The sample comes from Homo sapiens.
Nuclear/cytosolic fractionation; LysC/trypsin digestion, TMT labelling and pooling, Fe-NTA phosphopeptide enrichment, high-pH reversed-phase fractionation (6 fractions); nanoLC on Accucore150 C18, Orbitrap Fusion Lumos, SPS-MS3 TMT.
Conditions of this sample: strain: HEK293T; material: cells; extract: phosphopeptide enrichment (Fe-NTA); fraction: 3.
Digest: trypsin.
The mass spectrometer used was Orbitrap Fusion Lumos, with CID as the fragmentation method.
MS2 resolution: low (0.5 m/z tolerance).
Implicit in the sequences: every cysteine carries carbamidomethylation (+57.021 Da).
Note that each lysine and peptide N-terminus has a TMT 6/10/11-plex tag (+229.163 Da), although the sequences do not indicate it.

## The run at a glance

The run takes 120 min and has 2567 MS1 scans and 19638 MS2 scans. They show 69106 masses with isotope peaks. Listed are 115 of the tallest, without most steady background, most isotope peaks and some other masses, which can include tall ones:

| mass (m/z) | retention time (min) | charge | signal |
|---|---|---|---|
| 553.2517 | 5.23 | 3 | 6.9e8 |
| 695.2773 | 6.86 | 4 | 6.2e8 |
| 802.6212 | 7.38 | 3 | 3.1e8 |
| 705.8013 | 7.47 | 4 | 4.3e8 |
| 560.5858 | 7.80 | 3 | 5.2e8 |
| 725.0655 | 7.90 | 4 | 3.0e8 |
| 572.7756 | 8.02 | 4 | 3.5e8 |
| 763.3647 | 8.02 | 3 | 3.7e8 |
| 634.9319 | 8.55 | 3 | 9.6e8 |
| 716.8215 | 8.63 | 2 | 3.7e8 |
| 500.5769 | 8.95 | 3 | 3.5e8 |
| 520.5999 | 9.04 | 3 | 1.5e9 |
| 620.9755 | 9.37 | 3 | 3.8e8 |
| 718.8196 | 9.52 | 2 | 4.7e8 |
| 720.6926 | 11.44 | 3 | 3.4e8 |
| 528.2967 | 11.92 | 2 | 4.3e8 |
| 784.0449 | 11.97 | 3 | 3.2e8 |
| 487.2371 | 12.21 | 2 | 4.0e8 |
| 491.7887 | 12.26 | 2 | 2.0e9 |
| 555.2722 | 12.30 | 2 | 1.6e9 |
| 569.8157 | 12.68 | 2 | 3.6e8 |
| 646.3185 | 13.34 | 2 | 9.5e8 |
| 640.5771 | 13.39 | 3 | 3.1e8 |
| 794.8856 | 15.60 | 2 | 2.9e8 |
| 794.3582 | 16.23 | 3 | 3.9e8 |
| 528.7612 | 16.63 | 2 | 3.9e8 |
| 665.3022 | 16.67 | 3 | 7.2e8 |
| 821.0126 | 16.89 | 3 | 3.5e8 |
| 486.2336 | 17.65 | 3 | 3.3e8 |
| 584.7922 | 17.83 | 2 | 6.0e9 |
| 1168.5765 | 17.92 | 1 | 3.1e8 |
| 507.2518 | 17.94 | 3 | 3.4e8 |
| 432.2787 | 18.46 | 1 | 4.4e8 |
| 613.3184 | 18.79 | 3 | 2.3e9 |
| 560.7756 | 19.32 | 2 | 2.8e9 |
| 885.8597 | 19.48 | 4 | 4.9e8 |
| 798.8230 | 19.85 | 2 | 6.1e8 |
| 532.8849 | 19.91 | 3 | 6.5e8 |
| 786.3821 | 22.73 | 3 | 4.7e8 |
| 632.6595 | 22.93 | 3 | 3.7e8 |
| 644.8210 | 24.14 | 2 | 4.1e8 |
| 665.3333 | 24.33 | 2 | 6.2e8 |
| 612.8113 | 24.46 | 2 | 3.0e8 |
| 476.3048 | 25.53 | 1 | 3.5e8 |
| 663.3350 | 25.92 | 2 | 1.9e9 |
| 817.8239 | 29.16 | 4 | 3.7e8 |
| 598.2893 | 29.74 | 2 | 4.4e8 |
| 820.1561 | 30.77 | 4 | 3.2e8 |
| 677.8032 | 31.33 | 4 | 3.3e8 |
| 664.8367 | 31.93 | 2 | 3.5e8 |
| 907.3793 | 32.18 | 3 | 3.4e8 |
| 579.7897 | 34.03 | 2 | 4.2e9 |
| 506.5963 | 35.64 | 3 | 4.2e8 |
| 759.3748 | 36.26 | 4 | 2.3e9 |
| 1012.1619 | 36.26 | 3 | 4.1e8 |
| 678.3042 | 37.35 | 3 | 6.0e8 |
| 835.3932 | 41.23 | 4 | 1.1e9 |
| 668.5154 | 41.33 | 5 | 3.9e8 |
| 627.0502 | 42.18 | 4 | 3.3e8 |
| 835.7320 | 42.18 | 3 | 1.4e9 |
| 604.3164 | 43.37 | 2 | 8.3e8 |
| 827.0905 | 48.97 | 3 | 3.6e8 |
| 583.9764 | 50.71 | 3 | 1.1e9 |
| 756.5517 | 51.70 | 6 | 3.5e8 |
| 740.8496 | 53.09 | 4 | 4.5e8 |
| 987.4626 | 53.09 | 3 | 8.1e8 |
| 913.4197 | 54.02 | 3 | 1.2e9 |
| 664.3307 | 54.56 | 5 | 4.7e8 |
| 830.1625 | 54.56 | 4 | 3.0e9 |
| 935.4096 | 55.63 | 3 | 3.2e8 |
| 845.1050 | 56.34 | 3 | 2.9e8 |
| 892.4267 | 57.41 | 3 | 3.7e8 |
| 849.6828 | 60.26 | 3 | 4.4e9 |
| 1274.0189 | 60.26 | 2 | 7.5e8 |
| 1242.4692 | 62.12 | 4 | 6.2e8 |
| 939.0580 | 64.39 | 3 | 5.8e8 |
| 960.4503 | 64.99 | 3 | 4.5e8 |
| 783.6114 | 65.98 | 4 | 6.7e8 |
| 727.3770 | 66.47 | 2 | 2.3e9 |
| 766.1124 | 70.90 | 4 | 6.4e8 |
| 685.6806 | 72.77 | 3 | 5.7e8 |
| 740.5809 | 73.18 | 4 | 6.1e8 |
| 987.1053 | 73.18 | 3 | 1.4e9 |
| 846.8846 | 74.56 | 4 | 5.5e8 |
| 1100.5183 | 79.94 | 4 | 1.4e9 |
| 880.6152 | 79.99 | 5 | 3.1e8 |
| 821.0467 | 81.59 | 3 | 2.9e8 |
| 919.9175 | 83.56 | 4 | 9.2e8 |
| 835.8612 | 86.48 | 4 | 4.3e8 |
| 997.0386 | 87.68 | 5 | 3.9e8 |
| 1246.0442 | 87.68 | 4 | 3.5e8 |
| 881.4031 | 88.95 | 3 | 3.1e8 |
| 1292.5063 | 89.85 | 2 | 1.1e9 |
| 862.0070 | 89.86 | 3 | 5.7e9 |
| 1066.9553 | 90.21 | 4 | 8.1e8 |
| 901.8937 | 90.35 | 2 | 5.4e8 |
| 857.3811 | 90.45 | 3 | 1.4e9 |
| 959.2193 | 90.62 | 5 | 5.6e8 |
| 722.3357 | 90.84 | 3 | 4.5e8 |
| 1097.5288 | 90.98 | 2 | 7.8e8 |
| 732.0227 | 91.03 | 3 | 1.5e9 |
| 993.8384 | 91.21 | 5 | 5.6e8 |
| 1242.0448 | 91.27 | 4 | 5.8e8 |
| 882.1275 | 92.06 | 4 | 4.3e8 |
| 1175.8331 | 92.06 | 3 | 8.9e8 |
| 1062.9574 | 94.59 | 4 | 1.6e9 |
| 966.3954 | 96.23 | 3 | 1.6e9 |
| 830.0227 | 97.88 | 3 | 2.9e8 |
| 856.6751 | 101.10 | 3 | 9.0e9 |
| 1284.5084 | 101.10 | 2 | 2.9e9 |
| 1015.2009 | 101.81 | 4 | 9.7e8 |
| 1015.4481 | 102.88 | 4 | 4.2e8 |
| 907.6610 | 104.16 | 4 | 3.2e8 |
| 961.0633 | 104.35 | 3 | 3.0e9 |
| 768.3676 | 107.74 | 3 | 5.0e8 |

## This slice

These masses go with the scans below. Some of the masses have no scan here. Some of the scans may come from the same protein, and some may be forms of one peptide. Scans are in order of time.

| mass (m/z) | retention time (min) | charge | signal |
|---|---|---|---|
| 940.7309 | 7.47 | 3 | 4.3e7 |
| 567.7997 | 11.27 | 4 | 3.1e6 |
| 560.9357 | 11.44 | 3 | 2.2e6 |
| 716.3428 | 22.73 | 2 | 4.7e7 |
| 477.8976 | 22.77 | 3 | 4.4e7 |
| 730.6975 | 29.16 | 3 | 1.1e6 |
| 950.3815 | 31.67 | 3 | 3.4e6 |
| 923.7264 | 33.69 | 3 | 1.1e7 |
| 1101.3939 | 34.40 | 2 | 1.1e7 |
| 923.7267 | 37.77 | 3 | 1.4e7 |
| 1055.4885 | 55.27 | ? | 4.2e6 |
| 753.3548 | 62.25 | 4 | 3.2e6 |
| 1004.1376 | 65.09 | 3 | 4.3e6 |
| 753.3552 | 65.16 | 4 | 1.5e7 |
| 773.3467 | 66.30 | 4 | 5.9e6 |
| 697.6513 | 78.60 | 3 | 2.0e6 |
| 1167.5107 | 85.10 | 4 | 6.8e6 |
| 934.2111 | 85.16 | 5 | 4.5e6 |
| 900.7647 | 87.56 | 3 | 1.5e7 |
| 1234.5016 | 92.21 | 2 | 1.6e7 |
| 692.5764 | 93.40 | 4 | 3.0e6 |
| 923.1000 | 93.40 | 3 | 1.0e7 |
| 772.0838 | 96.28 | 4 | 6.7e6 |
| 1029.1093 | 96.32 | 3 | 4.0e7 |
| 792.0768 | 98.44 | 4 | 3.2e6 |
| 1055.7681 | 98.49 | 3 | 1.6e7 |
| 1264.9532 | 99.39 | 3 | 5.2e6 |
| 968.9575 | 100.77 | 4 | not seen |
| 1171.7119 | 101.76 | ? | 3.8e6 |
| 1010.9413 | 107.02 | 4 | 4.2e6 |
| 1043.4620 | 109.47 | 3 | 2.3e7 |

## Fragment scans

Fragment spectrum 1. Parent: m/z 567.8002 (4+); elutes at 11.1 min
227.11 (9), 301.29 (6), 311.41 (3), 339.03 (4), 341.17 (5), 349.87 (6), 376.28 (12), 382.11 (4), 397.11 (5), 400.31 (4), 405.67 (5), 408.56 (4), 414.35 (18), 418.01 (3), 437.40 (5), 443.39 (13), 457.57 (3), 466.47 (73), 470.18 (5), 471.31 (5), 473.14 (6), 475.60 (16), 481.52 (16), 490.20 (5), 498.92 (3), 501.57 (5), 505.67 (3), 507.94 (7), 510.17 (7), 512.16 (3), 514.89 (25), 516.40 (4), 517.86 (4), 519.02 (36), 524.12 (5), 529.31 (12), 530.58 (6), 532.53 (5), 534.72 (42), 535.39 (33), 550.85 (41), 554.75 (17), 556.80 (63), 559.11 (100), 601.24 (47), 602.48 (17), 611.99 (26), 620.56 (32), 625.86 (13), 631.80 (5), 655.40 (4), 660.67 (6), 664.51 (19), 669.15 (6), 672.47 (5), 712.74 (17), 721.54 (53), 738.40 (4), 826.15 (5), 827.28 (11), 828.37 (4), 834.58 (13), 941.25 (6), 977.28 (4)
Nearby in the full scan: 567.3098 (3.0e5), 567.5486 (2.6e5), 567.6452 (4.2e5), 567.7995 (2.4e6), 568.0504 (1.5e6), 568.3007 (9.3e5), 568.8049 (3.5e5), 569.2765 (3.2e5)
Ion assignments:
376.28	y1
414.35	y6+++ or b5++
443.39	y7+++
466.47	y4++
471.31	b6++
473.14	b2
481.52	y8+++
507.94	y5-H3PO4++
514.89	b7++
556.80	y10+++ or y5++
601.24	b3
611.99	y6-H2O++
620.56	b9-H3PO4++ or y6++
664.51	y7++
672.47	y8-H3PO4++
721.54	y8++
827.28	b5
828.37	b5 13C
834.58	y3 or y10++
Top candidate: ENQPENSQT(ph)PTKK, probability 75%; else ENQPENS(ph)QTPTKK, probability 25%
Source protein: Cell division cycle protein 20 homolog (CDC20, Q12834)

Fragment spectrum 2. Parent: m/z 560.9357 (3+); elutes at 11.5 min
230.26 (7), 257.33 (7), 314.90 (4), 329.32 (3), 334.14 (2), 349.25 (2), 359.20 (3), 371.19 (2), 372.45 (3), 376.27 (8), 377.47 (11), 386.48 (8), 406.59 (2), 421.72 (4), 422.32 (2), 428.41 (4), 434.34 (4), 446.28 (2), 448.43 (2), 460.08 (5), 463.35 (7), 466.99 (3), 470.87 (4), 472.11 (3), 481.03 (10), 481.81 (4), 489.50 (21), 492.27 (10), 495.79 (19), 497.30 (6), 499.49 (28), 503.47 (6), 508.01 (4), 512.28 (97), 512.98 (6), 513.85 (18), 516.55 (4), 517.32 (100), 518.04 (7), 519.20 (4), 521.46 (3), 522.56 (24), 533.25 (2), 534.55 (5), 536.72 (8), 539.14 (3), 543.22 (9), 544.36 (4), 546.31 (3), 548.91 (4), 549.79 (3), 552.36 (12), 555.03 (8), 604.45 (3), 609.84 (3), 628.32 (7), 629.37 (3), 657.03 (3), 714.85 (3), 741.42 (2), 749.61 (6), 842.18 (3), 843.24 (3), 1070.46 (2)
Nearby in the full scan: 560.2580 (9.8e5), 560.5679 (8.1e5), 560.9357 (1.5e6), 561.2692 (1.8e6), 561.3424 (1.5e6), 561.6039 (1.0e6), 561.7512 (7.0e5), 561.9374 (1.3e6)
Ion assignments:
376.27	y1
386.48	b5-H3PO4++
421.72	b6-H3PO4++
460.08	b2
604.45	b9-H3PO4++
628.32	y3
629.37	y3 13C
741.42	y4
1070.46	b8-H3PO4
Top candidate: DDS(ph)QNAIDHK, probability 90%
Source protein: ATPase family AAA domain-containing protein 2 (ATAD2, Q6PL18)

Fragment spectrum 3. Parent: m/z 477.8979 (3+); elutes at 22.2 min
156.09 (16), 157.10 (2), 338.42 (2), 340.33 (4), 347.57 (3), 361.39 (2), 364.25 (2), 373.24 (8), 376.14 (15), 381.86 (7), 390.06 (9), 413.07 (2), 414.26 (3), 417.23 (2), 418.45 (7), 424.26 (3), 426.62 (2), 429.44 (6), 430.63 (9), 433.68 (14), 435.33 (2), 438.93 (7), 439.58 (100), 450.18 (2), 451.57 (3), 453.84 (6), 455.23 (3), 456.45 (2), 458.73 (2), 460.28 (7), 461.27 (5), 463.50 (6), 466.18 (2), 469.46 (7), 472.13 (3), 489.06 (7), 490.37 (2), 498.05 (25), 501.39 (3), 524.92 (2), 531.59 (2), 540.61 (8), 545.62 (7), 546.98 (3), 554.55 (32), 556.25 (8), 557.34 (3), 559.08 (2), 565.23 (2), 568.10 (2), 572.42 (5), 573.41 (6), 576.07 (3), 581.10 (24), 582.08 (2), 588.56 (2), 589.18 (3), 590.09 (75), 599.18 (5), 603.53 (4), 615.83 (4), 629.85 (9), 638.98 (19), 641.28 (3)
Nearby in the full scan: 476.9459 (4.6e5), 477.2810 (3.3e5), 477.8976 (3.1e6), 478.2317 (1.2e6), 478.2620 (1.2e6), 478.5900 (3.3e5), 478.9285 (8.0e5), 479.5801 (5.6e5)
Ion assignments:
156.09	y1
390.06	b6-H3PO4++
414.26	b2
430.63	y7++
455.23	y4
498.05	b8-H3PO4++
501.39	b3
554.55	b9-H3PO4++
556.25	y5
557.34	y5 13C
572.42	b4
590.09	b10-H3PO4++
629.85	b10-H2O++
638.98	b10++
Top candidate: ALSAS(ph)HTDLAH, probability 98%
Source protein: Isoform J of Kinesin light chain 1 (KLC1, Q07866-4) (or a close relative)

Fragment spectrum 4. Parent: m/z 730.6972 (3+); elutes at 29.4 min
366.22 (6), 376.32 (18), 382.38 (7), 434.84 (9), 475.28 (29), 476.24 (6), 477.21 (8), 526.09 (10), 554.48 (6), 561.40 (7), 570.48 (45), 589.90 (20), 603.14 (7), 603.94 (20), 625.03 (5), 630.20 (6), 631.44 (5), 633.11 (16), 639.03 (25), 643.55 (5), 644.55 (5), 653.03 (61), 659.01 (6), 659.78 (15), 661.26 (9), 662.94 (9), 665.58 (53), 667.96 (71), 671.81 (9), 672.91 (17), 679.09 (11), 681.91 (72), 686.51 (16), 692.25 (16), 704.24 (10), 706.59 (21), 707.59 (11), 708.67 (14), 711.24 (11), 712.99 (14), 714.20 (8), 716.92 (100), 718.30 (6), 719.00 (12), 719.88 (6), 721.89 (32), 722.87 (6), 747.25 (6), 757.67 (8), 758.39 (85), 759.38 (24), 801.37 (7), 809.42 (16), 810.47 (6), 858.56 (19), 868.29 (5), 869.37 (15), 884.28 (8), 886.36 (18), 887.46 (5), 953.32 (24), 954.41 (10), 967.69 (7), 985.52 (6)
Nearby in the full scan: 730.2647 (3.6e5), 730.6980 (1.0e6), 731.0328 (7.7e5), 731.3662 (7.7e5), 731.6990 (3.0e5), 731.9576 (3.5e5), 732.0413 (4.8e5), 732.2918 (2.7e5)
Ion assignments:
376.32	y1
475.28	y2
476.24	y2 13C
477.21	b7-H3PO4++
554.48	b9-H3PO4++
570.48	y9++
653.03	b10++
661.26	y4
667.96	b11-H3PO4++
716.92	b11++
747.25	b5
758.39	y5
759.38	y5 13C
809.42	b14-H3PO4++
858.56	b14++
869.37	y6-NH3
884.28	b6
886.36	y6
887.46	y6 13C
953.32	b7-H3PO4
954.41	b7-H3PO4 13C
985.52	y7
Top candidate: ETGTEHS(ph)PGVQPADVK, probability 80%; else ETGT(ph)EHSPGVQPADVK, probability 10%; else ET(ph)GTEHSPGVQPADVK, probability 10%
Source protein: Mth938 domain-containing protein (AAMDC, Q9H7C9)

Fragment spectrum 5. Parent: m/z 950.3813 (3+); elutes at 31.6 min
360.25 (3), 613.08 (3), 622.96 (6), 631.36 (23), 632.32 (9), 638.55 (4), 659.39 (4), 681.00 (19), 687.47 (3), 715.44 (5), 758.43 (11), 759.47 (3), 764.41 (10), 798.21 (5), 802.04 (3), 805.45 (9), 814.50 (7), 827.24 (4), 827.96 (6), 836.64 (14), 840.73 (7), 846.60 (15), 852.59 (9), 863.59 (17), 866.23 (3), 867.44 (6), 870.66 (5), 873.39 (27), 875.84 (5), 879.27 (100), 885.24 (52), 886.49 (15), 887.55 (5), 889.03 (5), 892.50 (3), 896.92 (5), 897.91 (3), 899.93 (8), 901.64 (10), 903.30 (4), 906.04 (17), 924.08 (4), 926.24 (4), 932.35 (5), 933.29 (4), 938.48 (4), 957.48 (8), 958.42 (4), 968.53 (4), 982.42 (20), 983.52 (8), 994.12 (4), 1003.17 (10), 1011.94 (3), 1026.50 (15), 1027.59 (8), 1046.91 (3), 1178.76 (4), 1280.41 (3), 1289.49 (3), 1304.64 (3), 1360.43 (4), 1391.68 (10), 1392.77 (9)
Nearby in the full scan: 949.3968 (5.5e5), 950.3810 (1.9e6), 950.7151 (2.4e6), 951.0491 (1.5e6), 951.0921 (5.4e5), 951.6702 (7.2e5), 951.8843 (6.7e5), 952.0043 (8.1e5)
Ion assignments:
360.25	y3
631.36	y6 or a5
659.39	b5
681.00	y13++
715.44	y14-H3PO4++
758.43	b6
759.47	b6 13C
764.41	y14++
798.21	y7
802.04	b15-H3PO4++
863.59	y16++
885.24	y8
886.49	b7
887.55	b7 13C
957.48	b8
958.42	b8 13C
982.42	y9
983.52	y9 13C
1026.50	b18++ or b9-H3PO4
1304.64	b11-H2O
1360.43	y13
1391.68	b12-H3PO4
1392.77	b12-H3PO4 13C
Top candidate: ALSSAVQAS(ph)PTS(ph)PGGS(ph)PSS(ph)PSSGQR, probability 60%; else ALSSAVQASPT(ph)S(ph)PGGS(ph)PSS(ph)PSSGQR, probability 15%; else ALSSAVQAS(ph)PTS(ph)PGGS(ph)PS(ph)SPSSGQR, probability 10%
Source protein: Histone-lysine N-methyltransferase 2A (KMT2A, Q03164)

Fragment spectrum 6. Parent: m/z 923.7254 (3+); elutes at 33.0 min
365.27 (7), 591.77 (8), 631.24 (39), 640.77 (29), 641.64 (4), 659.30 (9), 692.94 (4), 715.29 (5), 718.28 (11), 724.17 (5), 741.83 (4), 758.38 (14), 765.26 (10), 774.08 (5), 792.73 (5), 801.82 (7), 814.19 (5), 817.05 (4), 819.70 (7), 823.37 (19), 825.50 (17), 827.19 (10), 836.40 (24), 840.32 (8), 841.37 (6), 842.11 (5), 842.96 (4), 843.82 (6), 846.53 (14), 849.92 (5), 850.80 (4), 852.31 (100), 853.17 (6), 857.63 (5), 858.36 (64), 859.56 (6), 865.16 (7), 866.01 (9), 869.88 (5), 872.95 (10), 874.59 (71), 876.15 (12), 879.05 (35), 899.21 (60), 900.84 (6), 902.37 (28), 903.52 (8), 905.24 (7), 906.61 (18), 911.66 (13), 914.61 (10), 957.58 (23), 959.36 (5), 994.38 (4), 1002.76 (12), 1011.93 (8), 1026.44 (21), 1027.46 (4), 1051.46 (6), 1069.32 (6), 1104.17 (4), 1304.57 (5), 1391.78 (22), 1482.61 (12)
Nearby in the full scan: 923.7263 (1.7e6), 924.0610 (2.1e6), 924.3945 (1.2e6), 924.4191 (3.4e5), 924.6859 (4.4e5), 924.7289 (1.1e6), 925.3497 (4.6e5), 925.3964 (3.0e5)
Ion assignments:
591.77	y13-H3PO4++
631.24	y6
640.77	y13++
659.30	b5
715.29	y14-H2O++
718.28	y7
724.17	y14++
758.38	b6
801.82	b15-H3PO4++
823.37	y16++
902.37	y9
903.52	y9 13C
906.61	y17++
957.58	b8
1026.44	b18++ or b9-H3PO4
1051.46	y10-H2O
1304.57	b11-H2O
Top candidate: ALSSAVQAS(ph)PTS(ph)PGGS(ph)PSSPSSGQR, probability 75%
Source protein: Histone-lysine N-methyltransferase 2A (KMT2A, Q03164), if the peptide is right

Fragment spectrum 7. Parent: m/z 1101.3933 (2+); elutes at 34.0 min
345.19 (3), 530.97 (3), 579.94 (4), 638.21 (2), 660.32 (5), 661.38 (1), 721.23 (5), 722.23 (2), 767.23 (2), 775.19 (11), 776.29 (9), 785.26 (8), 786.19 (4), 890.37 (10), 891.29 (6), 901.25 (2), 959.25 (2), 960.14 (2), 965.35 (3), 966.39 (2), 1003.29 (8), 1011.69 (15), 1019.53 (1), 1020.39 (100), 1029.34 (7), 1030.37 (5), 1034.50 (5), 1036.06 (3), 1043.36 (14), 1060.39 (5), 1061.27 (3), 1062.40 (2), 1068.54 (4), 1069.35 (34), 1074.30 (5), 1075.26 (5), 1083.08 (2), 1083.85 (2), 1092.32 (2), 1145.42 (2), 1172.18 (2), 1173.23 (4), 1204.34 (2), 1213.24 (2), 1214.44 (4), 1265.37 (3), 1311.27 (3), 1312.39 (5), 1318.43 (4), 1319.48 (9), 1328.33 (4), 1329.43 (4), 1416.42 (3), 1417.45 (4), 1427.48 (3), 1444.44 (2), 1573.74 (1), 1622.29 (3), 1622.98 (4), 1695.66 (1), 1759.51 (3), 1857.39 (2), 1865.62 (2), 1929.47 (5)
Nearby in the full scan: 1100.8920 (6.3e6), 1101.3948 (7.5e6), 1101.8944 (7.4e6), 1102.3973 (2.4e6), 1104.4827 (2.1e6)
Ion assignments: none
Top candidate: none found

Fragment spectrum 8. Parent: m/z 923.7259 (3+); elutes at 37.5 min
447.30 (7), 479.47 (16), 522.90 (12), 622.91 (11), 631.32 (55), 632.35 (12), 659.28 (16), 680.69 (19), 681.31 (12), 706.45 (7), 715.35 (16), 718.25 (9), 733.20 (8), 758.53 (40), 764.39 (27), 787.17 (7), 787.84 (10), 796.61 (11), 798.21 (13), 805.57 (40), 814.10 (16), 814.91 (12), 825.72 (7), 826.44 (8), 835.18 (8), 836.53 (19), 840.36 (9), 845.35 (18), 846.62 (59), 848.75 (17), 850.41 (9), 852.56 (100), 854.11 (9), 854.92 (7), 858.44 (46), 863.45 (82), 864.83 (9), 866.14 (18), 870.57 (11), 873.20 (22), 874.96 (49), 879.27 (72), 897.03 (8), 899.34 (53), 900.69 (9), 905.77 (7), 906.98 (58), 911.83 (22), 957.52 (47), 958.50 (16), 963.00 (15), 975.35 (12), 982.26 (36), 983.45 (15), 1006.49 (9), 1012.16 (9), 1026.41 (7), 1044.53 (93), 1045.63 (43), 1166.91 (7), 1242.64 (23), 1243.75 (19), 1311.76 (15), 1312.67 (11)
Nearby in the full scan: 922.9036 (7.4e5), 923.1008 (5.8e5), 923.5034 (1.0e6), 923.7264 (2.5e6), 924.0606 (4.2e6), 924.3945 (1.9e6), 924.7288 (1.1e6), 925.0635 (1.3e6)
Ion assignments:
447.30	y4
631.32	y6
659.28	b5
680.69	y13++
715.35	y14-H3PO4++
733.20	b14-H3PO4++
758.53	b6
764.39	y14++
798.21	y7
845.35	b16-H3PO4++
863.45	y16++
906.98	y17++
957.52	b8
958.50	b8 13C
982.26	y9
983.45	y9 13C
1006.49	y19++
1026.41	b9-H2O
1044.53	b9
1045.63	b9 13C
1242.64	b11
1243.75	b11 13C
1311.76	b12-H3PO4
1312.67	b12-H3PO4 13C
Top candidate: ALSSAVQASPTS(ph)PGGS(ph)PSS(ph)PSSGQR, probability 80%; else ALSSAVQASPTS(ph)PGGS(ph)PS(ph)SPSSGQR, probability 10%
Source protein: Histone-lysine N-methyltransferase 2A (KMT2A, Q03164)

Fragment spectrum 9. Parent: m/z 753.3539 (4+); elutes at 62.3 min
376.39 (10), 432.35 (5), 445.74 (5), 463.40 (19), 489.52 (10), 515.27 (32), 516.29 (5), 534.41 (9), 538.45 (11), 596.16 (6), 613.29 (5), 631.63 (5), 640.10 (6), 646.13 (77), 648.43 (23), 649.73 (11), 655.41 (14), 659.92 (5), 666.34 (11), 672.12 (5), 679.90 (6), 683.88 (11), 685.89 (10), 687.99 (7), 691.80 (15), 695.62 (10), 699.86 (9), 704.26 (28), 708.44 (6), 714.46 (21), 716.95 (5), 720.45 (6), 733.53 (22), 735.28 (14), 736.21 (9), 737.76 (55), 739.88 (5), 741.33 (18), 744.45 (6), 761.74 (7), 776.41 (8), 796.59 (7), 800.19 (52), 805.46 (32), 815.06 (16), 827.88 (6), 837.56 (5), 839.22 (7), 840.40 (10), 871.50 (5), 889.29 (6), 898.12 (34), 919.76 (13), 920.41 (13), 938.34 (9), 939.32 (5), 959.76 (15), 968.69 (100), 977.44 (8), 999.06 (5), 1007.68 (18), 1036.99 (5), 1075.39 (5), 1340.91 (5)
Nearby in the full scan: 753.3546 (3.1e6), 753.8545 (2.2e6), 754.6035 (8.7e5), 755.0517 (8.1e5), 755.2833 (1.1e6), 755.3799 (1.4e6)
Ion assignments:
432.35	b2
445.74	y7++
489.52	b7-H3PO4++
515.27	b3-H3PO4
516.29	b3-H3PO4 13C
613.29	b3
646.13	y17+++
666.34	y11++
741.33	b5-H3PO4
776.41	y6
800.19	y21+++
815.06	y14++
839.22	b5
840.40	b6-H3PO4 or b13++
871.50	y15++
919.76	y16++
938.34	b6
939.32	b6 13C
968.69	y17++
977.44	b7-H3PO4
1036.99	y18++
1075.39	b7
1340.91	b22++
Top candidate: SDT(ph)PEVHPPLPISQSPENESNDRR, probability 85%; else S(ph)DTPEVHPPLPISQSPENESNDRR, probability 10%
Source protein: Histone-lysine N-methyltransferase 2A (KMT2A, Q03164)

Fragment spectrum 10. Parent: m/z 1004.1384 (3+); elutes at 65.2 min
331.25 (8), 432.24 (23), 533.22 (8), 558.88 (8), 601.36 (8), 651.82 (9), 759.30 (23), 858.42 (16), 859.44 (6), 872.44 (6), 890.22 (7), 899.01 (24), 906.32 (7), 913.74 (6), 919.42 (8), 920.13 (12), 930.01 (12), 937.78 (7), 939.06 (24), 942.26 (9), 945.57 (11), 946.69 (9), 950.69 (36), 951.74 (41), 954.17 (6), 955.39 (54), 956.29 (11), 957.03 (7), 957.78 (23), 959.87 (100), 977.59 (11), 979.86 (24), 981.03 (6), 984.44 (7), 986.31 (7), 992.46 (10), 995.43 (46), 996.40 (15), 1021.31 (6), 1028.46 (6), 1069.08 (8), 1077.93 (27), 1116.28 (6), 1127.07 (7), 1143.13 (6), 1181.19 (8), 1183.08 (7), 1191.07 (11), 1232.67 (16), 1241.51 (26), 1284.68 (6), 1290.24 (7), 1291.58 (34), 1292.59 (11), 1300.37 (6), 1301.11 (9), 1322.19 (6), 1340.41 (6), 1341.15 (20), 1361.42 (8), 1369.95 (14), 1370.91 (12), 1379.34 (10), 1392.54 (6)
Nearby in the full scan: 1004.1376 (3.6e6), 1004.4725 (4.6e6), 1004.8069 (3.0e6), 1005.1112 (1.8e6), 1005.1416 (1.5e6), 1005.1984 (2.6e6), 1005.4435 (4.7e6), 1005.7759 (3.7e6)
Ion assignments:
331.25	y2
432.24	b2
533.22	b3
558.88	y9++
651.82	b10++
759.30	b5
858.42	b6
859.44	b6 13C
872.44	y7-H2O
890.22	y7
899.01	b15-H3PO4++ or y23+++
939.06	b15-H2O++
959.87	y16++
977.59	b7-H2O
995.43	b7
1069.08	b18-H3PO4++
1116.28	y9
1191.07	y20++
1284.68	b10-H2O
1290.24	y22++
1291.58	b22-H3PO4++
1369.95	b23-H3PO4++
Top candidate: SDTPEVHPPLPISQS(ph)PENESNDRR, probability 85%; else SDTPEVHPPLPIS(ph)QSPENESNDRR, probability 10%
Source protein: Histone-lysine N-methyltransferase 2A (KMT2A, Q03164)

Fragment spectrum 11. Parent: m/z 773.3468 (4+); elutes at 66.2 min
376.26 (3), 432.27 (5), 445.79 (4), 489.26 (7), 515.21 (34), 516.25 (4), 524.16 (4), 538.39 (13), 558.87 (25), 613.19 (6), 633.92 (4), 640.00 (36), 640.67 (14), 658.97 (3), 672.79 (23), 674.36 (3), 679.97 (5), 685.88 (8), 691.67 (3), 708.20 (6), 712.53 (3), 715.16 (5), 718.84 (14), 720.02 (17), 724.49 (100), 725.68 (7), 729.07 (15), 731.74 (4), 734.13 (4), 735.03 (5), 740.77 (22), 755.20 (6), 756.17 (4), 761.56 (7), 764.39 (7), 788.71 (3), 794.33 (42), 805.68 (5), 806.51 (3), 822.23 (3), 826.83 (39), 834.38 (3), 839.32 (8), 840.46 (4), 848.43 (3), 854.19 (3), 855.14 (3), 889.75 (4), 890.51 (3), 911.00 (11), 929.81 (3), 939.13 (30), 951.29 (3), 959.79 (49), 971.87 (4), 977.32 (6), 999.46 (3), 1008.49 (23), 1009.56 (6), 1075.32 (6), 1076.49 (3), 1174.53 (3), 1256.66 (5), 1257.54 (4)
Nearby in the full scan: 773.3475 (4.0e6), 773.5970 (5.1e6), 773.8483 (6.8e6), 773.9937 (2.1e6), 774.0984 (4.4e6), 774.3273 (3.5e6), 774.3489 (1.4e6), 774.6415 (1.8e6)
Compared with scan 10, this peptide measures about 79.96 Da heavier. Recurring here: scan 10's b2, y9++ and y16++. Shifted by that mass: scan 10's b3 to 613.19, b5 to 839.32, b7 to 1075.32.
Ion assignments:
432.27	b2
489.26	b7-H3PO4++
515.21	b3-H3PO4
516.25	b3-H3PO4 13C
558.87	y9++
613.19	b3
640.67	y16+++
672.79	y17+++
740.77	y12-H2O++ or b11++
794.33	y20+++ or y21-H3PO4+++
826.83	y21+++
839.32	b5
911.00	y16-H3PO4++
939.13	b15-H3PO4++
959.79	y16++
1008.49	y17++
1075.32	b7
1076.49	b7 13C
Top candidate: SDT(ph)PEVHPPLPISQS(ph)PENESNDRR, probability 60%; else SDT(ph)PEVHPPLPIS(ph)QSPENESNDRR, probability 30%
Source protein: Histone-lysine N-methyltransferase 2A (KMT2A, Q03164)

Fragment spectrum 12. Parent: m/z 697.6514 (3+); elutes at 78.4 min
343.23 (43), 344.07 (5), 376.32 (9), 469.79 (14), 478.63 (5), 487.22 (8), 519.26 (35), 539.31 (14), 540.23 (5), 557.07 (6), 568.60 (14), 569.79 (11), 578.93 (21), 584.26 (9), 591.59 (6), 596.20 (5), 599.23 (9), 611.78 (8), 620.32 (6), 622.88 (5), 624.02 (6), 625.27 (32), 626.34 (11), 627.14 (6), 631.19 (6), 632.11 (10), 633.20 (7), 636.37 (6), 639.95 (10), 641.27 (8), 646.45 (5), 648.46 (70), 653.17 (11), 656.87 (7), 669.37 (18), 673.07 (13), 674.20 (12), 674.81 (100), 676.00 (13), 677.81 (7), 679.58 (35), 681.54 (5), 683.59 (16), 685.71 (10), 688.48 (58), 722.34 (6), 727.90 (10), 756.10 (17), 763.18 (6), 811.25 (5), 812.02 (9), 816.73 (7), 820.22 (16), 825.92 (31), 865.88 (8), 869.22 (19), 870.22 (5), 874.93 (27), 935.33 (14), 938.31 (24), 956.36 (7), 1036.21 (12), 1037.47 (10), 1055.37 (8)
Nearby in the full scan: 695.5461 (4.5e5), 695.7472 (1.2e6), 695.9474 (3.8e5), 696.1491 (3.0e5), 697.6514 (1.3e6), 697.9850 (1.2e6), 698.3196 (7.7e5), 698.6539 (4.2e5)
Ion assignments:
343.23	y3
539.31	y5
540.23	y5 13C
568.60	y11++
578.93	b8++
611.78	y12++
636.37	b9++
722.34	y8-H3PO4
727.90	b12-H3PO4++
756.10	b4
763.18	y7
820.22	y8
865.88	b14-H2O++
869.22	b5
870.22	b5 13C
874.93	b14++
935.33	y9
938.31	b6-H2O or y10-H3PO4
956.36	b6
1036.21	y10
1037.47	y11-H3PO4 or b7-H2O
1055.37	b7
Top candidate: S(ph)MEVLSVTDGGS(ph)PVPAR, probability 75%; else S(ph)MEVLS(ph)VTDGGSPVPAR, probability 15%; else SMEVLS(ph)VTDGGS(ph)PVPAR, probability 10%
Source protein: Serine/threonine-protein kinase BRSK2 (BRSK2, Q8IWQ3)

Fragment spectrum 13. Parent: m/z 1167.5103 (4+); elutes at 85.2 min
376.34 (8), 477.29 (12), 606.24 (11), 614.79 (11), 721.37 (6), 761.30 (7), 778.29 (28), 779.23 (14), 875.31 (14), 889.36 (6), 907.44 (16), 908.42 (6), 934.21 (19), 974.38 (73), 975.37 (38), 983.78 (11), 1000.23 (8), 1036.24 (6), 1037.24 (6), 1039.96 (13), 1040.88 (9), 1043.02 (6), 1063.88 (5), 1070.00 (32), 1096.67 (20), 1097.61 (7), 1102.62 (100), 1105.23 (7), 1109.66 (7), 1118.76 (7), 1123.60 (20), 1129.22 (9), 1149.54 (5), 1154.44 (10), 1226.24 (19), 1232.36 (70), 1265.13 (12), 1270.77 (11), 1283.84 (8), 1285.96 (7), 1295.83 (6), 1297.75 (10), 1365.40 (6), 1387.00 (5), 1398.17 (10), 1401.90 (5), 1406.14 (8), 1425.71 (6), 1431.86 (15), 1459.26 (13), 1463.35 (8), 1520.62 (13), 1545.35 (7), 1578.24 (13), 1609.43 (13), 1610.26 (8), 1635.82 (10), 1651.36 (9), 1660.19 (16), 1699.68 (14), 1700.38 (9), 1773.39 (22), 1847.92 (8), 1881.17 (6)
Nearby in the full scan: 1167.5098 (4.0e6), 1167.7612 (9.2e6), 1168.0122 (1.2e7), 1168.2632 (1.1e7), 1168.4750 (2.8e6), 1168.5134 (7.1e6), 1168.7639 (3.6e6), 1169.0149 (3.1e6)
Ion assignments:
376.34	y1
477.29	y2
606.24	y3
721.37	y4
778.29	y5
779.23	y5 13C
875.31	b6
889.36	y6-H2O
907.44	y6
908.42	y6 13C
934.21	b15++
974.38	b7
975.37	b7 13C
983.78	b16++
1036.24	y7
1039.96	b17++
1109.66	y17++
1123.60	y8 or b19-H2O++
1265.13	y32+++
1270.77	y9
1285.96	y21-H2O++
1520.62	b26++
1699.68	b29++
1881.17	b32++
Top candidate: VESSENVPS(ph)PTHPPVVINAADDDEDDDDQFSEEGDETK, probability 85%; else VESSENVPSPT(ph)HPPVVINAADDDEDDDDQFSEEGDETK, probability 10%
Source protein: Zinc finger CCCH domain-containing protein 11A (ZC3H11A, O75152)

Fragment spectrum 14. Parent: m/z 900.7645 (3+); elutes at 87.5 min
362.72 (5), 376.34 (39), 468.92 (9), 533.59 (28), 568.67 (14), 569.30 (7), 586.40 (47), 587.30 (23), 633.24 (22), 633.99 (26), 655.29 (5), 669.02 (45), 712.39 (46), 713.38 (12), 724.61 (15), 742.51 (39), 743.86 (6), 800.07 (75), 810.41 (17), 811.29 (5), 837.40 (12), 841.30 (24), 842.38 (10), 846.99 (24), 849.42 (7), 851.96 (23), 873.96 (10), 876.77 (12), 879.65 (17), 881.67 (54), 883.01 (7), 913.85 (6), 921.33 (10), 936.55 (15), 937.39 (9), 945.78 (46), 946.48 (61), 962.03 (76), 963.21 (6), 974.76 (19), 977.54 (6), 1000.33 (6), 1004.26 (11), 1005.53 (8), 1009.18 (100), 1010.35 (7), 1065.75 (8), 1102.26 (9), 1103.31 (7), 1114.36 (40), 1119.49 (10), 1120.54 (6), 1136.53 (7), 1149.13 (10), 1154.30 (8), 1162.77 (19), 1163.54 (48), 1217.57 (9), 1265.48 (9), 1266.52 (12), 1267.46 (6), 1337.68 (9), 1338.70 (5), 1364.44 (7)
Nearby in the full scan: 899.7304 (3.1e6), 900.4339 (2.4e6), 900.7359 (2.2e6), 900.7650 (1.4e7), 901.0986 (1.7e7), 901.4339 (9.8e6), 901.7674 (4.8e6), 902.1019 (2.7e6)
Ion assignments: none
Top candidate: no confident match

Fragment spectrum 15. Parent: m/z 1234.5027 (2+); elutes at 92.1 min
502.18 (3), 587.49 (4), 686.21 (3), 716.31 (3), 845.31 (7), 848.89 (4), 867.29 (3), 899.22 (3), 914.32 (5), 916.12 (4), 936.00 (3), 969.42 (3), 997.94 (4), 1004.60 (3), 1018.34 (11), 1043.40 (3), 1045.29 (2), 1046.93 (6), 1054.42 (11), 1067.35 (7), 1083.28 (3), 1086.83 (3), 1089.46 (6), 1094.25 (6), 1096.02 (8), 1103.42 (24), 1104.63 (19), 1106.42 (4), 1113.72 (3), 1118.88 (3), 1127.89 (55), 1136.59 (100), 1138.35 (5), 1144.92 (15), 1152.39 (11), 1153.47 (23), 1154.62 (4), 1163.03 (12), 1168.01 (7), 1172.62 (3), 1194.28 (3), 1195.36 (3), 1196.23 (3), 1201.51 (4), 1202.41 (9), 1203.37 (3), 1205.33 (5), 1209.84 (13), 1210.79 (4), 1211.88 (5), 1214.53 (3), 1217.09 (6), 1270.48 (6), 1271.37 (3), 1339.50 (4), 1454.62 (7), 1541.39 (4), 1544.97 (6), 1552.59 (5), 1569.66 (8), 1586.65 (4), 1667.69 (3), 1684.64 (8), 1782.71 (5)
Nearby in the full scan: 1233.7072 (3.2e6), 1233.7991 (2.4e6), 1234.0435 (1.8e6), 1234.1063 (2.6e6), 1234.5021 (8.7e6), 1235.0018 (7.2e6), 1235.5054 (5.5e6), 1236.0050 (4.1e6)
Ion assignments:
587.49	b3
716.31	b4
845.31	b5
1067.35	y10-NH3
1103.42	b8-NH3
1153.47	y11-H3PO4
1154.62	y11-H3PO4 13C
1454.62	y14-H3PO4
1552.59	y14
Top candidate: VEEEEAGFPS(ph)S(ph)PDLGSEGSR, probability 25%; else VEEEEAGFPSS(ph)PDLGS(ph)EGSR, probability 25%; else VEEEEAGFPSS(ph)PDLGSEGS(ph)R, probability 20%; else VEEEEAGFPS(ph)SPDLGS(ph)EGSR, probability 10%
Source protein: Zinc finger protein with KRAB and SCAN domains 3 (ZKSCAN3, Q9BRR0), if the peptide is right

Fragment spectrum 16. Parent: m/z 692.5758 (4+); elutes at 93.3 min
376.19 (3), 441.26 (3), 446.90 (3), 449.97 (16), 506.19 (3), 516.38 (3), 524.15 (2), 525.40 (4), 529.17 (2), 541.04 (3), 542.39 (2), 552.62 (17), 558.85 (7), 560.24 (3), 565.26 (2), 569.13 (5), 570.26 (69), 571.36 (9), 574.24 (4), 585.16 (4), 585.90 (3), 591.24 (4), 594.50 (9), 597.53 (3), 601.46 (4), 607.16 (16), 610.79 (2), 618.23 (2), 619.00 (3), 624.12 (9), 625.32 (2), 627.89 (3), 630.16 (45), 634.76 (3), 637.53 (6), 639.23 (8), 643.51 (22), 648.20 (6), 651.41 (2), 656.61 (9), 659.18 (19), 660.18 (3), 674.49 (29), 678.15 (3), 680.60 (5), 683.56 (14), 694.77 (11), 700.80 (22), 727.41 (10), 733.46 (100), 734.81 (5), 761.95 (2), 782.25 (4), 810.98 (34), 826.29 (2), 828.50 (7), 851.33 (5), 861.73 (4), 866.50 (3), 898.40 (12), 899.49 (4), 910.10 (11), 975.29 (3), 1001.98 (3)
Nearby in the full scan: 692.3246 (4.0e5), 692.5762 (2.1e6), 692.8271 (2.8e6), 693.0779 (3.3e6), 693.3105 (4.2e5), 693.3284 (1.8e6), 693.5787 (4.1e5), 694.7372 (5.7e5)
Ion assignments:
441.26	b3
449.97	y8++
570.26	b4
571.36	b4 13C
591.24	y5
607.16	y16+++
630.16	y17-H3PO4+++ or b11-H3PO4++
733.46	y19+++
782.25	b6
810.98	y14++
851.33	b7-H3PO4
898.40	y8
899.49	y8 13C
910.10	y16++
Top candidate: GPGEPDS(ph)PTPLHPPT(ph)PPILSTDR, probability 90%
Source protein: Histone-lysine N-methyltransferase 2A (KMT2A, Q03164)

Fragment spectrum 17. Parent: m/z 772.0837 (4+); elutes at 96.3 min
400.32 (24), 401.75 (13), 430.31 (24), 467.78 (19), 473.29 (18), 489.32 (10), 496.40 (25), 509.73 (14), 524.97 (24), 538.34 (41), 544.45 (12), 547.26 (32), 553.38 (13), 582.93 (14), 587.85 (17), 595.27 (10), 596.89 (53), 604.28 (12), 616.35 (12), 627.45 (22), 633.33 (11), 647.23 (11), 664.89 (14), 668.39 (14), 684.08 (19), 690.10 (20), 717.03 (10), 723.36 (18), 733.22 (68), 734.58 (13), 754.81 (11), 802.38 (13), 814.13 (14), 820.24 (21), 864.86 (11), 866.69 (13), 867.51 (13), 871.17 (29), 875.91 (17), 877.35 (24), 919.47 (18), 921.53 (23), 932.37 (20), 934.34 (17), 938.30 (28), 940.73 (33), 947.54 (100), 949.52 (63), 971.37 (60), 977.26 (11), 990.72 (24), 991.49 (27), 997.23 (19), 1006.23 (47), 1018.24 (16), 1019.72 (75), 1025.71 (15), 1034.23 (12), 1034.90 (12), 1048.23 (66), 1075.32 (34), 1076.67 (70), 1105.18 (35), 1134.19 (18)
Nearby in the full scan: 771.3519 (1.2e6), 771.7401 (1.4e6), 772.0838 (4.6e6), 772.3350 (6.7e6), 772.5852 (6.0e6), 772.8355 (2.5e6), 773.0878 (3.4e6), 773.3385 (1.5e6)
Ion assignments:
400.32	b2
509.73	y8++
538.34	y9++
547.26	b3
604.28	b4
647.23	y5
668.39	y11++
733.22	b5
814.13	y6
820.24	b6
871.17	y7
875.91	b17++
877.35	b7
934.34	b8
947.54	y16++
949.52	b18++
977.26	y9-H3PO4
990.72	y17++
991.49	b9
1006.23	b19++
1018.24	y8
1019.72	y18++
1048.23	y19++ or b10
1075.32	y9
1076.67	y20++
1105.18	y21++
Top candidate: AVFGESGGGGGSGEDEQFLGFGS(ph)DEEVR, probability 99%
Source protein: Histone-lysine N-methyltransferase 2A (KMT2A, Q03164)

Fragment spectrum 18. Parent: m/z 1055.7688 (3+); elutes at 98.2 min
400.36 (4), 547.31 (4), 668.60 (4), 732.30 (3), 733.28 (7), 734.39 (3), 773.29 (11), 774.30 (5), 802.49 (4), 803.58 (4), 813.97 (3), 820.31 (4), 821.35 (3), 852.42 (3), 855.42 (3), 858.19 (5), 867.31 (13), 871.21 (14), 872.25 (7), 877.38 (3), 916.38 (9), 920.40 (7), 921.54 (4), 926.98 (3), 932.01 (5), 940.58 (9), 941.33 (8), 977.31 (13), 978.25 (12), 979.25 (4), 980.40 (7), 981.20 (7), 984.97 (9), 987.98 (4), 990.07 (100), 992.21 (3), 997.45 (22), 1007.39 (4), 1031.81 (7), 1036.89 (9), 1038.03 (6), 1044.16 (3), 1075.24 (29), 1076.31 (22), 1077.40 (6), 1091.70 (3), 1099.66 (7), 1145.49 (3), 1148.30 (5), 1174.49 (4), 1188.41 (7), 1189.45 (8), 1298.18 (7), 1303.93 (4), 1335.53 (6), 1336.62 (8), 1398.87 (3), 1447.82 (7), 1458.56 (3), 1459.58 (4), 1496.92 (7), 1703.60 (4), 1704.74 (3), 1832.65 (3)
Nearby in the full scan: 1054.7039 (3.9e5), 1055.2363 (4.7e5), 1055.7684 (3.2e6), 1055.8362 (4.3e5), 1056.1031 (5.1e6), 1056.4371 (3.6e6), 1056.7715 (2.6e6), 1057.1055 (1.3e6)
Compared with scan 17, the neutral mass is about 79.98 Da heavier. Shared peaks include that scan's b2, b3, b5, b6, b7, y7 and y9.
Ion assignments:
400.36	b2
547.31	b3
732.30	y12++
733.28	b5
734.39	b5 13C
773.29	y7-H3PO4
774.30	y7-H3PO4 13C
820.31	b6
821.35	b6 13C
867.31	b17-H3PO4++
871.21	y7
872.25	y7 13C
877.38	b7
920.40	y8-H3PO4
921.54	y8-H3PO4 13C
940.58	b18-H3PO4++
977.31	y9-H3PO4
980.40	b18-H2O++
997.45	b19-H3PO4++
1036.89	b19-H2O++
1075.24	y9
1076.31	y9 13C
1174.49	b12-H3PO4
1188.41	y10
1335.53	y11
1458.56	b14
Top candidate: AVFGESGGGGGS(ph)GEDEQFLGFGS(ph)DEEVR, probability 50%; else AVFGES(ph)GGGGGSGEDEQFLGFGS(ph)DEEVR, probability 45%
Source protein: Histone-lysine N-methyltransferase 2A (KMT2A, Q03164)

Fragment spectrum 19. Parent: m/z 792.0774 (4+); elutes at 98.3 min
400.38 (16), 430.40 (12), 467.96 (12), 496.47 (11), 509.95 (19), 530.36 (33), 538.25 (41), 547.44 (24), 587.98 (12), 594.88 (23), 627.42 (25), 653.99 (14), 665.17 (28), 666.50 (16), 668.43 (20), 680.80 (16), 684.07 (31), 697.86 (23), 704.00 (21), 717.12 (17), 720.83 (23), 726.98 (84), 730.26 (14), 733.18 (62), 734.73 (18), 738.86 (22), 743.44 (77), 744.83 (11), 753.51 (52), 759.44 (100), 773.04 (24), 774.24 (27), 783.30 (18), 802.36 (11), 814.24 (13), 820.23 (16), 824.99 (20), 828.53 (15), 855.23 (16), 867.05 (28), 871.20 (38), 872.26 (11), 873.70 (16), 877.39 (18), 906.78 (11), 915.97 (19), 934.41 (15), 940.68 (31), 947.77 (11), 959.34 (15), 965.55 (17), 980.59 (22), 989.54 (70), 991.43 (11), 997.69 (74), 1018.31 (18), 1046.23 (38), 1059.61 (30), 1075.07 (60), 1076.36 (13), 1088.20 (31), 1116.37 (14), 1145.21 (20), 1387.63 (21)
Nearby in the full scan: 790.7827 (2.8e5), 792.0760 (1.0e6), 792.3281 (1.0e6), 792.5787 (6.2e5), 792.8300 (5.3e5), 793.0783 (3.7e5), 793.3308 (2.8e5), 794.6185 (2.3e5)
Compared with scan 17, this peptide measures about 79.97 Da heavier. Recurring here: that scan's b9, y6, y7, y8, y9, y9++, y11++ and y16++. Shifted by that mass, divided by the ion's charge: that scan's b17++ to 915.97, b18++ to 989.54, b19++ to 1046.23, y18++ to 1059.61, y20++ to 1116.37.
Ion assignments:
538.25	y9++
594.88	y10++
668.43	y11++
680.80	b14-H3PO4++
720.83	b14-H2O++
733.18	b5
802.36	b6-H2O
814.24	y6
820.23	b6
867.05	b17-H3PO4++
871.20	y7
872.26	y7 13C
877.39	b7
906.78	b17-H2O++
915.97	b17++
934.41	b8
940.68	b18-H3PO4++
947.77	y16++
989.54	b18++
991.43	b9
1018.31	y8
1046.23	b19++
1059.61	y18++
1075.07	y9
1088.20	y19++
1116.37	y20++
1145.21	y21++
Top candidate: AVFGESGGGGGS(ph)GEDEQFLGFGS(ph)DEEVR, probability 98%
Source protein: Histone-lysine N-methyltransferase 2A (KMT2A, Q03164)

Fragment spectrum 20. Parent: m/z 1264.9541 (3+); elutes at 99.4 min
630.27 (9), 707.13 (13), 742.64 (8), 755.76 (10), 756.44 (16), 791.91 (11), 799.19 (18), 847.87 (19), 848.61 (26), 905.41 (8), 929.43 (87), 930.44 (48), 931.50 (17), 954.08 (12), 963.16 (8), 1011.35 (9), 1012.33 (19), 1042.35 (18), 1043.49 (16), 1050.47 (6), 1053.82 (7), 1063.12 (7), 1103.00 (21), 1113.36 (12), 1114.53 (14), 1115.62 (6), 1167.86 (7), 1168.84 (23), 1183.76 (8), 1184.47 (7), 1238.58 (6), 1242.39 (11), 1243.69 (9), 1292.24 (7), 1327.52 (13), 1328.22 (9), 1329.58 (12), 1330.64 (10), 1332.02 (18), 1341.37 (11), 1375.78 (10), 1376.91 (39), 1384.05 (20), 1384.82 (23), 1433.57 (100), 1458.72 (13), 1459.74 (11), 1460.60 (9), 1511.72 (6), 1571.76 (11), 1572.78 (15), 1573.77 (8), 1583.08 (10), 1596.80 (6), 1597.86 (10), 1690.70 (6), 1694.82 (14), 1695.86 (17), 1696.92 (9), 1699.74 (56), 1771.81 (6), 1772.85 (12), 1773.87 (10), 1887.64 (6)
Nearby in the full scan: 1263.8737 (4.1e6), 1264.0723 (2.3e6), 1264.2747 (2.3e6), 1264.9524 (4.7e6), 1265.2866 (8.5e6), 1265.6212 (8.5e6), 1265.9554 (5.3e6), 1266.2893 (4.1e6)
Ion assignments:
630.27	y6
707.13	b10-H3PO4++
742.64	b11-H3PO4++
755.76	b10++
799.19	b12-H3PO4++
847.87	b12++ or b13-H3PO4++
905.41	b14-H3PO4++
929.43	y9
930.44	y9 13C
954.08	b14++
1042.35	y10
1050.47	y20++
1113.36	y11
1167.86	b18++
1183.76	b19-H3PO4++
1327.52	b22-H3PO4++
1329.58	y13
1330.64	y13 13C
1384.05	b23-H3PO4++
1458.72	y14
1459.74	y14 13C
1571.76	y15
1596.80	b12-H3PO4
1694.82	b12
1695.86	b12 13C
1771.81	y17
Top candidate: S(ph)PGKAEAESDALPDDTVIESEALPSDIAAEAR, probability 75%; else SPGKAEAES(ph)DALPDDTVIESEALPSDIAAEAR, probability 15%
Source protein: ATP-dependent RNA helicase DDX24 (DDX24, Q9GZR7)

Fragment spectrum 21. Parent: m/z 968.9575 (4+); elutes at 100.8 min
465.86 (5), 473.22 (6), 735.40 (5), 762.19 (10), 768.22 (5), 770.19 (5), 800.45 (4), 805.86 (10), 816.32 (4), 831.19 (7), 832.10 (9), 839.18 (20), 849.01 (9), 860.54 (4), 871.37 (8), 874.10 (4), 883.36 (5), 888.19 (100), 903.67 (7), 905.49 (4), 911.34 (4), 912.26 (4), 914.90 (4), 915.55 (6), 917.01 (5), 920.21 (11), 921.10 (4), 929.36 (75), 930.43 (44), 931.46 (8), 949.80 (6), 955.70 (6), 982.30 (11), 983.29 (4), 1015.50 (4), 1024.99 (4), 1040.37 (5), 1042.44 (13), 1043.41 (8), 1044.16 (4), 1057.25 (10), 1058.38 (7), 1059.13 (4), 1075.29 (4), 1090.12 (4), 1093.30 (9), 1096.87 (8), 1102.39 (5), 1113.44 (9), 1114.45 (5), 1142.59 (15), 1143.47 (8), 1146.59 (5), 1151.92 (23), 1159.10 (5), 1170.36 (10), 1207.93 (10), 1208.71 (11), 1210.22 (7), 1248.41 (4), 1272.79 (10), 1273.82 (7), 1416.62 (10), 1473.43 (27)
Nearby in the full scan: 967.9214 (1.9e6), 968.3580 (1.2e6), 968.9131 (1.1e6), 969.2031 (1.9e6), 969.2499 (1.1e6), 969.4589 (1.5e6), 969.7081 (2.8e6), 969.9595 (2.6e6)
Ion assignments:
832.10	y8
839.18	b12-H3PO4++
888.19	b12++
911.34	y9-H2O
929.36	y9
930.43	y9 13C
1042.44	y10
1043.41	y10 13C
1093.30	b16-H2O++ or b16-NH3++
1113.44	y11
1114.45	y11 13C
1151.92	b17++
1159.10	b18-H3PO4++
1207.93	b18++
1272.79	b19++
1416.62	b22++
Top candidate: S(ph)PGKAEAES(ph)DALPDDTVIESEALPSDIAAEAR, probability 75%; else S(ph)PGKAEAESDALPDDT(ph)VIESEALPSDIAAEAR, probability 5%
Source protein: ATP-dependent RNA helicase DDX24 (DDX24, Q9GZR7)

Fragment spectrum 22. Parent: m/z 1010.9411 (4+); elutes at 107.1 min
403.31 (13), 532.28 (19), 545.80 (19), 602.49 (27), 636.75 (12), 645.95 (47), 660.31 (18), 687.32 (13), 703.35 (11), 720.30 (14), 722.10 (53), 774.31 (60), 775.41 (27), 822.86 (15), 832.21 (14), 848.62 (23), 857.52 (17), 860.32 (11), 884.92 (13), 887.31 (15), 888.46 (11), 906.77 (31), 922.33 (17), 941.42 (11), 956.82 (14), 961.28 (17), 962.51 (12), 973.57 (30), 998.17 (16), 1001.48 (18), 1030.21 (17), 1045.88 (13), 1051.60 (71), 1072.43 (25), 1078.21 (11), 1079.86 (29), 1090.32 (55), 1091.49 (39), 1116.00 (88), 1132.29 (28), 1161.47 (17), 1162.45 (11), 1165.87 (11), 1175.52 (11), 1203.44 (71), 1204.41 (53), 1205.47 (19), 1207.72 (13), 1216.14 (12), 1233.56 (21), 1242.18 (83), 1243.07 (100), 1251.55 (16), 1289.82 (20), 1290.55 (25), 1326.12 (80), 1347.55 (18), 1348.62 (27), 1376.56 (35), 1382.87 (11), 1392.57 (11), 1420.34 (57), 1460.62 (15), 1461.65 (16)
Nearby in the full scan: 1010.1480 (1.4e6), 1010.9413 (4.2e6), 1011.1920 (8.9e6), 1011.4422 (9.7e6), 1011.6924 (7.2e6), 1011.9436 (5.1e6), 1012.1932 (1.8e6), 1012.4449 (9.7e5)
Ion assignments:
403.31	y3
532.28	y4
645.95	b9++
660.31	y5
703.35	b4
774.31	y6
775.41	y6 13C
832.21	b5
887.31	y7
961.28	b6
1001.48	y8
1072.43	b7-H2O or y18++
1090.32	b7
1091.49	b7 13C
1132.29	b19-H3PO4++
1161.47	y9
1162.45	y9 13C
1175.52	a8
1203.44	b8
1204.41	b8 13C
1242.18	y22++
1290.55	b9
1347.55	y11
1376.56	y24++
1460.62	b11-H3PO4
1461.65	b11-H3PO4 13C
Top candidate: TQEDEEEISTS(ph)PGVSEFVSDAFDACNLNQEDLR, probability 50%; else TQEDEEEISTSPGVSEFVS(ph)DAFDACNLNQEDLR, probability 15%; else TQEDEEEIST(ph)SPGVSEFVSDAFDACNLNQEDLR, probability 15%; else TQEDEEEISTSPGVS(ph)EFVSDAFDACNLNQEDLR, probability 10%
Source protein: Synapse-associated protein 1 (SYAP1, Q96A49)

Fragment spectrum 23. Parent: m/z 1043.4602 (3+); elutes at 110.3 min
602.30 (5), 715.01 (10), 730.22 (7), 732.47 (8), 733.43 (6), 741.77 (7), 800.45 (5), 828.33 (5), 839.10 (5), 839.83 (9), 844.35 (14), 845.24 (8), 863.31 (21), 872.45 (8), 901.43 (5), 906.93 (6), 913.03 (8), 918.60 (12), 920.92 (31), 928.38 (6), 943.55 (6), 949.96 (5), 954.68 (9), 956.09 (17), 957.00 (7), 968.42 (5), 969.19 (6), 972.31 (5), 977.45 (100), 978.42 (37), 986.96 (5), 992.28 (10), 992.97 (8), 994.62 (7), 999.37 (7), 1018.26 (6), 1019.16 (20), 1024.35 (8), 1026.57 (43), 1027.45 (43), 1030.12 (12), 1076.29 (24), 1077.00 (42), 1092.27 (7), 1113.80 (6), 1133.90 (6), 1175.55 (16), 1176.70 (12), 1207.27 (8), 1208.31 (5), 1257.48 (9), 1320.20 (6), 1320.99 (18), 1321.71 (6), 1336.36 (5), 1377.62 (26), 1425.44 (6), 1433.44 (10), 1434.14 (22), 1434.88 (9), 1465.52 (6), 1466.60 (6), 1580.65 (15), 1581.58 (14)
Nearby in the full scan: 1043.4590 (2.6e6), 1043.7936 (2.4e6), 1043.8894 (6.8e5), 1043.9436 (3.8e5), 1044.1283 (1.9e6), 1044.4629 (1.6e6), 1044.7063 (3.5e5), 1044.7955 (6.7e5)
Ion assignments:
730.22	b6-H3PO4
741.77	b12-H3PO4++
828.33	b6
863.31	y7
920.92	b14++
928.38	b15-H3PO4++
968.42	b15-H2O++
977.45	y8
978.42	y8 13C
1026.57	b16++ or b8-H2O
1076.29	y9 or b17++
1175.55	y10
1176.70	y10 13C
1207.27	b9
1208.31	b9 13C
1320.99	b21++
1336.36	b10
1434.14	b23++
1465.52	b11
1466.60	b11 13C
1580.65	b12
1581.58	b12 13C
Top candidate: GSTEGS(ph)ESYEEDPYLVVNPNYLLED, probability 45%; else GSTEGSES(ph)YEEDPYLVVNPNYLLED, probability 15%; else GS(ph)TEGSESYEEDPYLVVNPNYLLED, probability 15%; else GST(ph)EGSESYEEDPYLVVNPNYLLED, probability 10%
Source protein: DNA replication licensing factor MCM6 (MCM6, Q14566)

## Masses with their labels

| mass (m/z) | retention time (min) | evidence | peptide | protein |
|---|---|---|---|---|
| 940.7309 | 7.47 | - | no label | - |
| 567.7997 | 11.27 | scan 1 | ENQPENSQT(ph)PTKK (site uncertain) | CDC20 |
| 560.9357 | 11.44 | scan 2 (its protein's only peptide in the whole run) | DDS(ph)QNAIDHK | ATAD2 (rests on one peptide) |
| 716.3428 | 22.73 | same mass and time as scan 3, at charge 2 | ALSAS(ph)HTDLAH | KLC1 (or a close relative) |
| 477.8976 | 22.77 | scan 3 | ALSAS(ph)HTDLAH | KLC1 (or a close relative) |
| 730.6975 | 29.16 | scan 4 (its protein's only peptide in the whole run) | ETGTEHS(ph)PGVQPADVK (site uncertain) | AAMDC (rests on one peptide) |
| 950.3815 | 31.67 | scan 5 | ALSSAVQAS(ph)PTS(ph)PGGS(ph)PSS(ph)PSSGQR (site uncertain) | KMT2A |
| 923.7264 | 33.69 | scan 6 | ALSSAVQAS(ph)PTS(ph)PGGS(ph)PSSPSSGQR (uncertain) | KMT2A, if the peptide is right |
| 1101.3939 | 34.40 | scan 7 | no label | - |
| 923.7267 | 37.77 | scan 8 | ALSSAVQASPTS(ph)PGGS(ph)PSS(ph)PSSGQR (site uncertain) | KMT2A |
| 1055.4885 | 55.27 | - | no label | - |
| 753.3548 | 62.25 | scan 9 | SDT(ph)PEVHPPLPISQSPENESNDRR (site uncertain) | KMT2A |
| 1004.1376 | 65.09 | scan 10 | SDTPEVHPPLPISQS(ph)PENESNDRR (site uncertain) | KMT2A |
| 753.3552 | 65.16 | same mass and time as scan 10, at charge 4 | SDTPEVHPPLPISQS(ph)PENESNDRR (site uncertain) | KMT2A |
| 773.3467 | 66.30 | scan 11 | SDT(ph)PEVHPPLPISQS(ph)PENESNDRR (site uncertain) | KMT2A |
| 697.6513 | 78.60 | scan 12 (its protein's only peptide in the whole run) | S(ph)MEVLSVTDGGS(ph)PVPAR (site uncertain) | BRSK2 (rests on one peptide) |
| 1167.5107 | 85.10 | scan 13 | VESSENVPS(ph)PTHPPVVINAADDDEDDDDQFSEEGDETK (site uncertain) | ZC3H11A |
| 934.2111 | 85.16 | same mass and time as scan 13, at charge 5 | VESSENVPS(ph)PTHPPVVINAADDDEDDDDQFSEEGDETK (site uncertain) | ZC3H11A |
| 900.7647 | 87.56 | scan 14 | no label | - |
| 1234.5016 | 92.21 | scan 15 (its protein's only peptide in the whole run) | VEEEEAGFPS(ph)S(ph)PDLGSEGSR (only a guess) | ZKSCAN3, if the peptide is right (rests on one peptide) |
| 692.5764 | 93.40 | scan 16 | GPGEPDS(ph)PTPLHPPT(ph)PPILSTDR | KMT2A |
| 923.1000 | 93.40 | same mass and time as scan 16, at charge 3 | GPGEPDS(ph)PTPLHPPT(ph)PPILSTDR | KMT2A |
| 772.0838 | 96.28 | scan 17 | AVFGESGGGGGSGEDEQFLGFGS(ph)DEEVR | KMT2A |
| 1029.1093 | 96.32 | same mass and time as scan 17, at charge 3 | AVFGESGGGGGSGEDEQFLGFGS(ph)DEEVR | KMT2A |
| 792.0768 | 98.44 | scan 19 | AVFGESGGGGGS(ph)GEDEQFLGFGS(ph)DEEVR | KMT2A |
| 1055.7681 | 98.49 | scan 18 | AVFGESGGGGGS(ph)GEDEQFLGFGS(ph)DEEVR (site uncertain) | KMT2A |
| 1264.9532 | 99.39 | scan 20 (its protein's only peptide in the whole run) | S(ph)PGKAEAESDALPDDTVIESEALPSDIAAEAR (site uncertain) | DDX24 (rests on one peptide) |
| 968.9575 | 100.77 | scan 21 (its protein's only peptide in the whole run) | S(ph)PGKAEAES(ph)DALPDDTVIESEALPSDIAAEAR (site uncertain) | DDX24 (rests on one peptide) |
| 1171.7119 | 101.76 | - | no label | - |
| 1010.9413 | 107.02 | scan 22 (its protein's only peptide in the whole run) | TQEDEEEISTS(ph)PGVSEFVSDAFDACNLNQEDLR (site uncertain) | SYAP1 (rests on one peptide) |
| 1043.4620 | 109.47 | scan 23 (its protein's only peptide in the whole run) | GSTEGS(ph)ESYEEDPYLVVNPNYLLED (site uncertain) | MCM6 (rests on one peptide) |

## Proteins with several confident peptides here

- Scans 5, 8, 9, 10, 11, 16, 17, 18 and 19: 4 peptides of Histone-lysine N-methyltransferase 2A (KMT2A, Q03164). These scans cover residues 131-158, 504-527, 1831-1853 and 3500-3524 of its 3969 residues. Scan 6 may belong here too.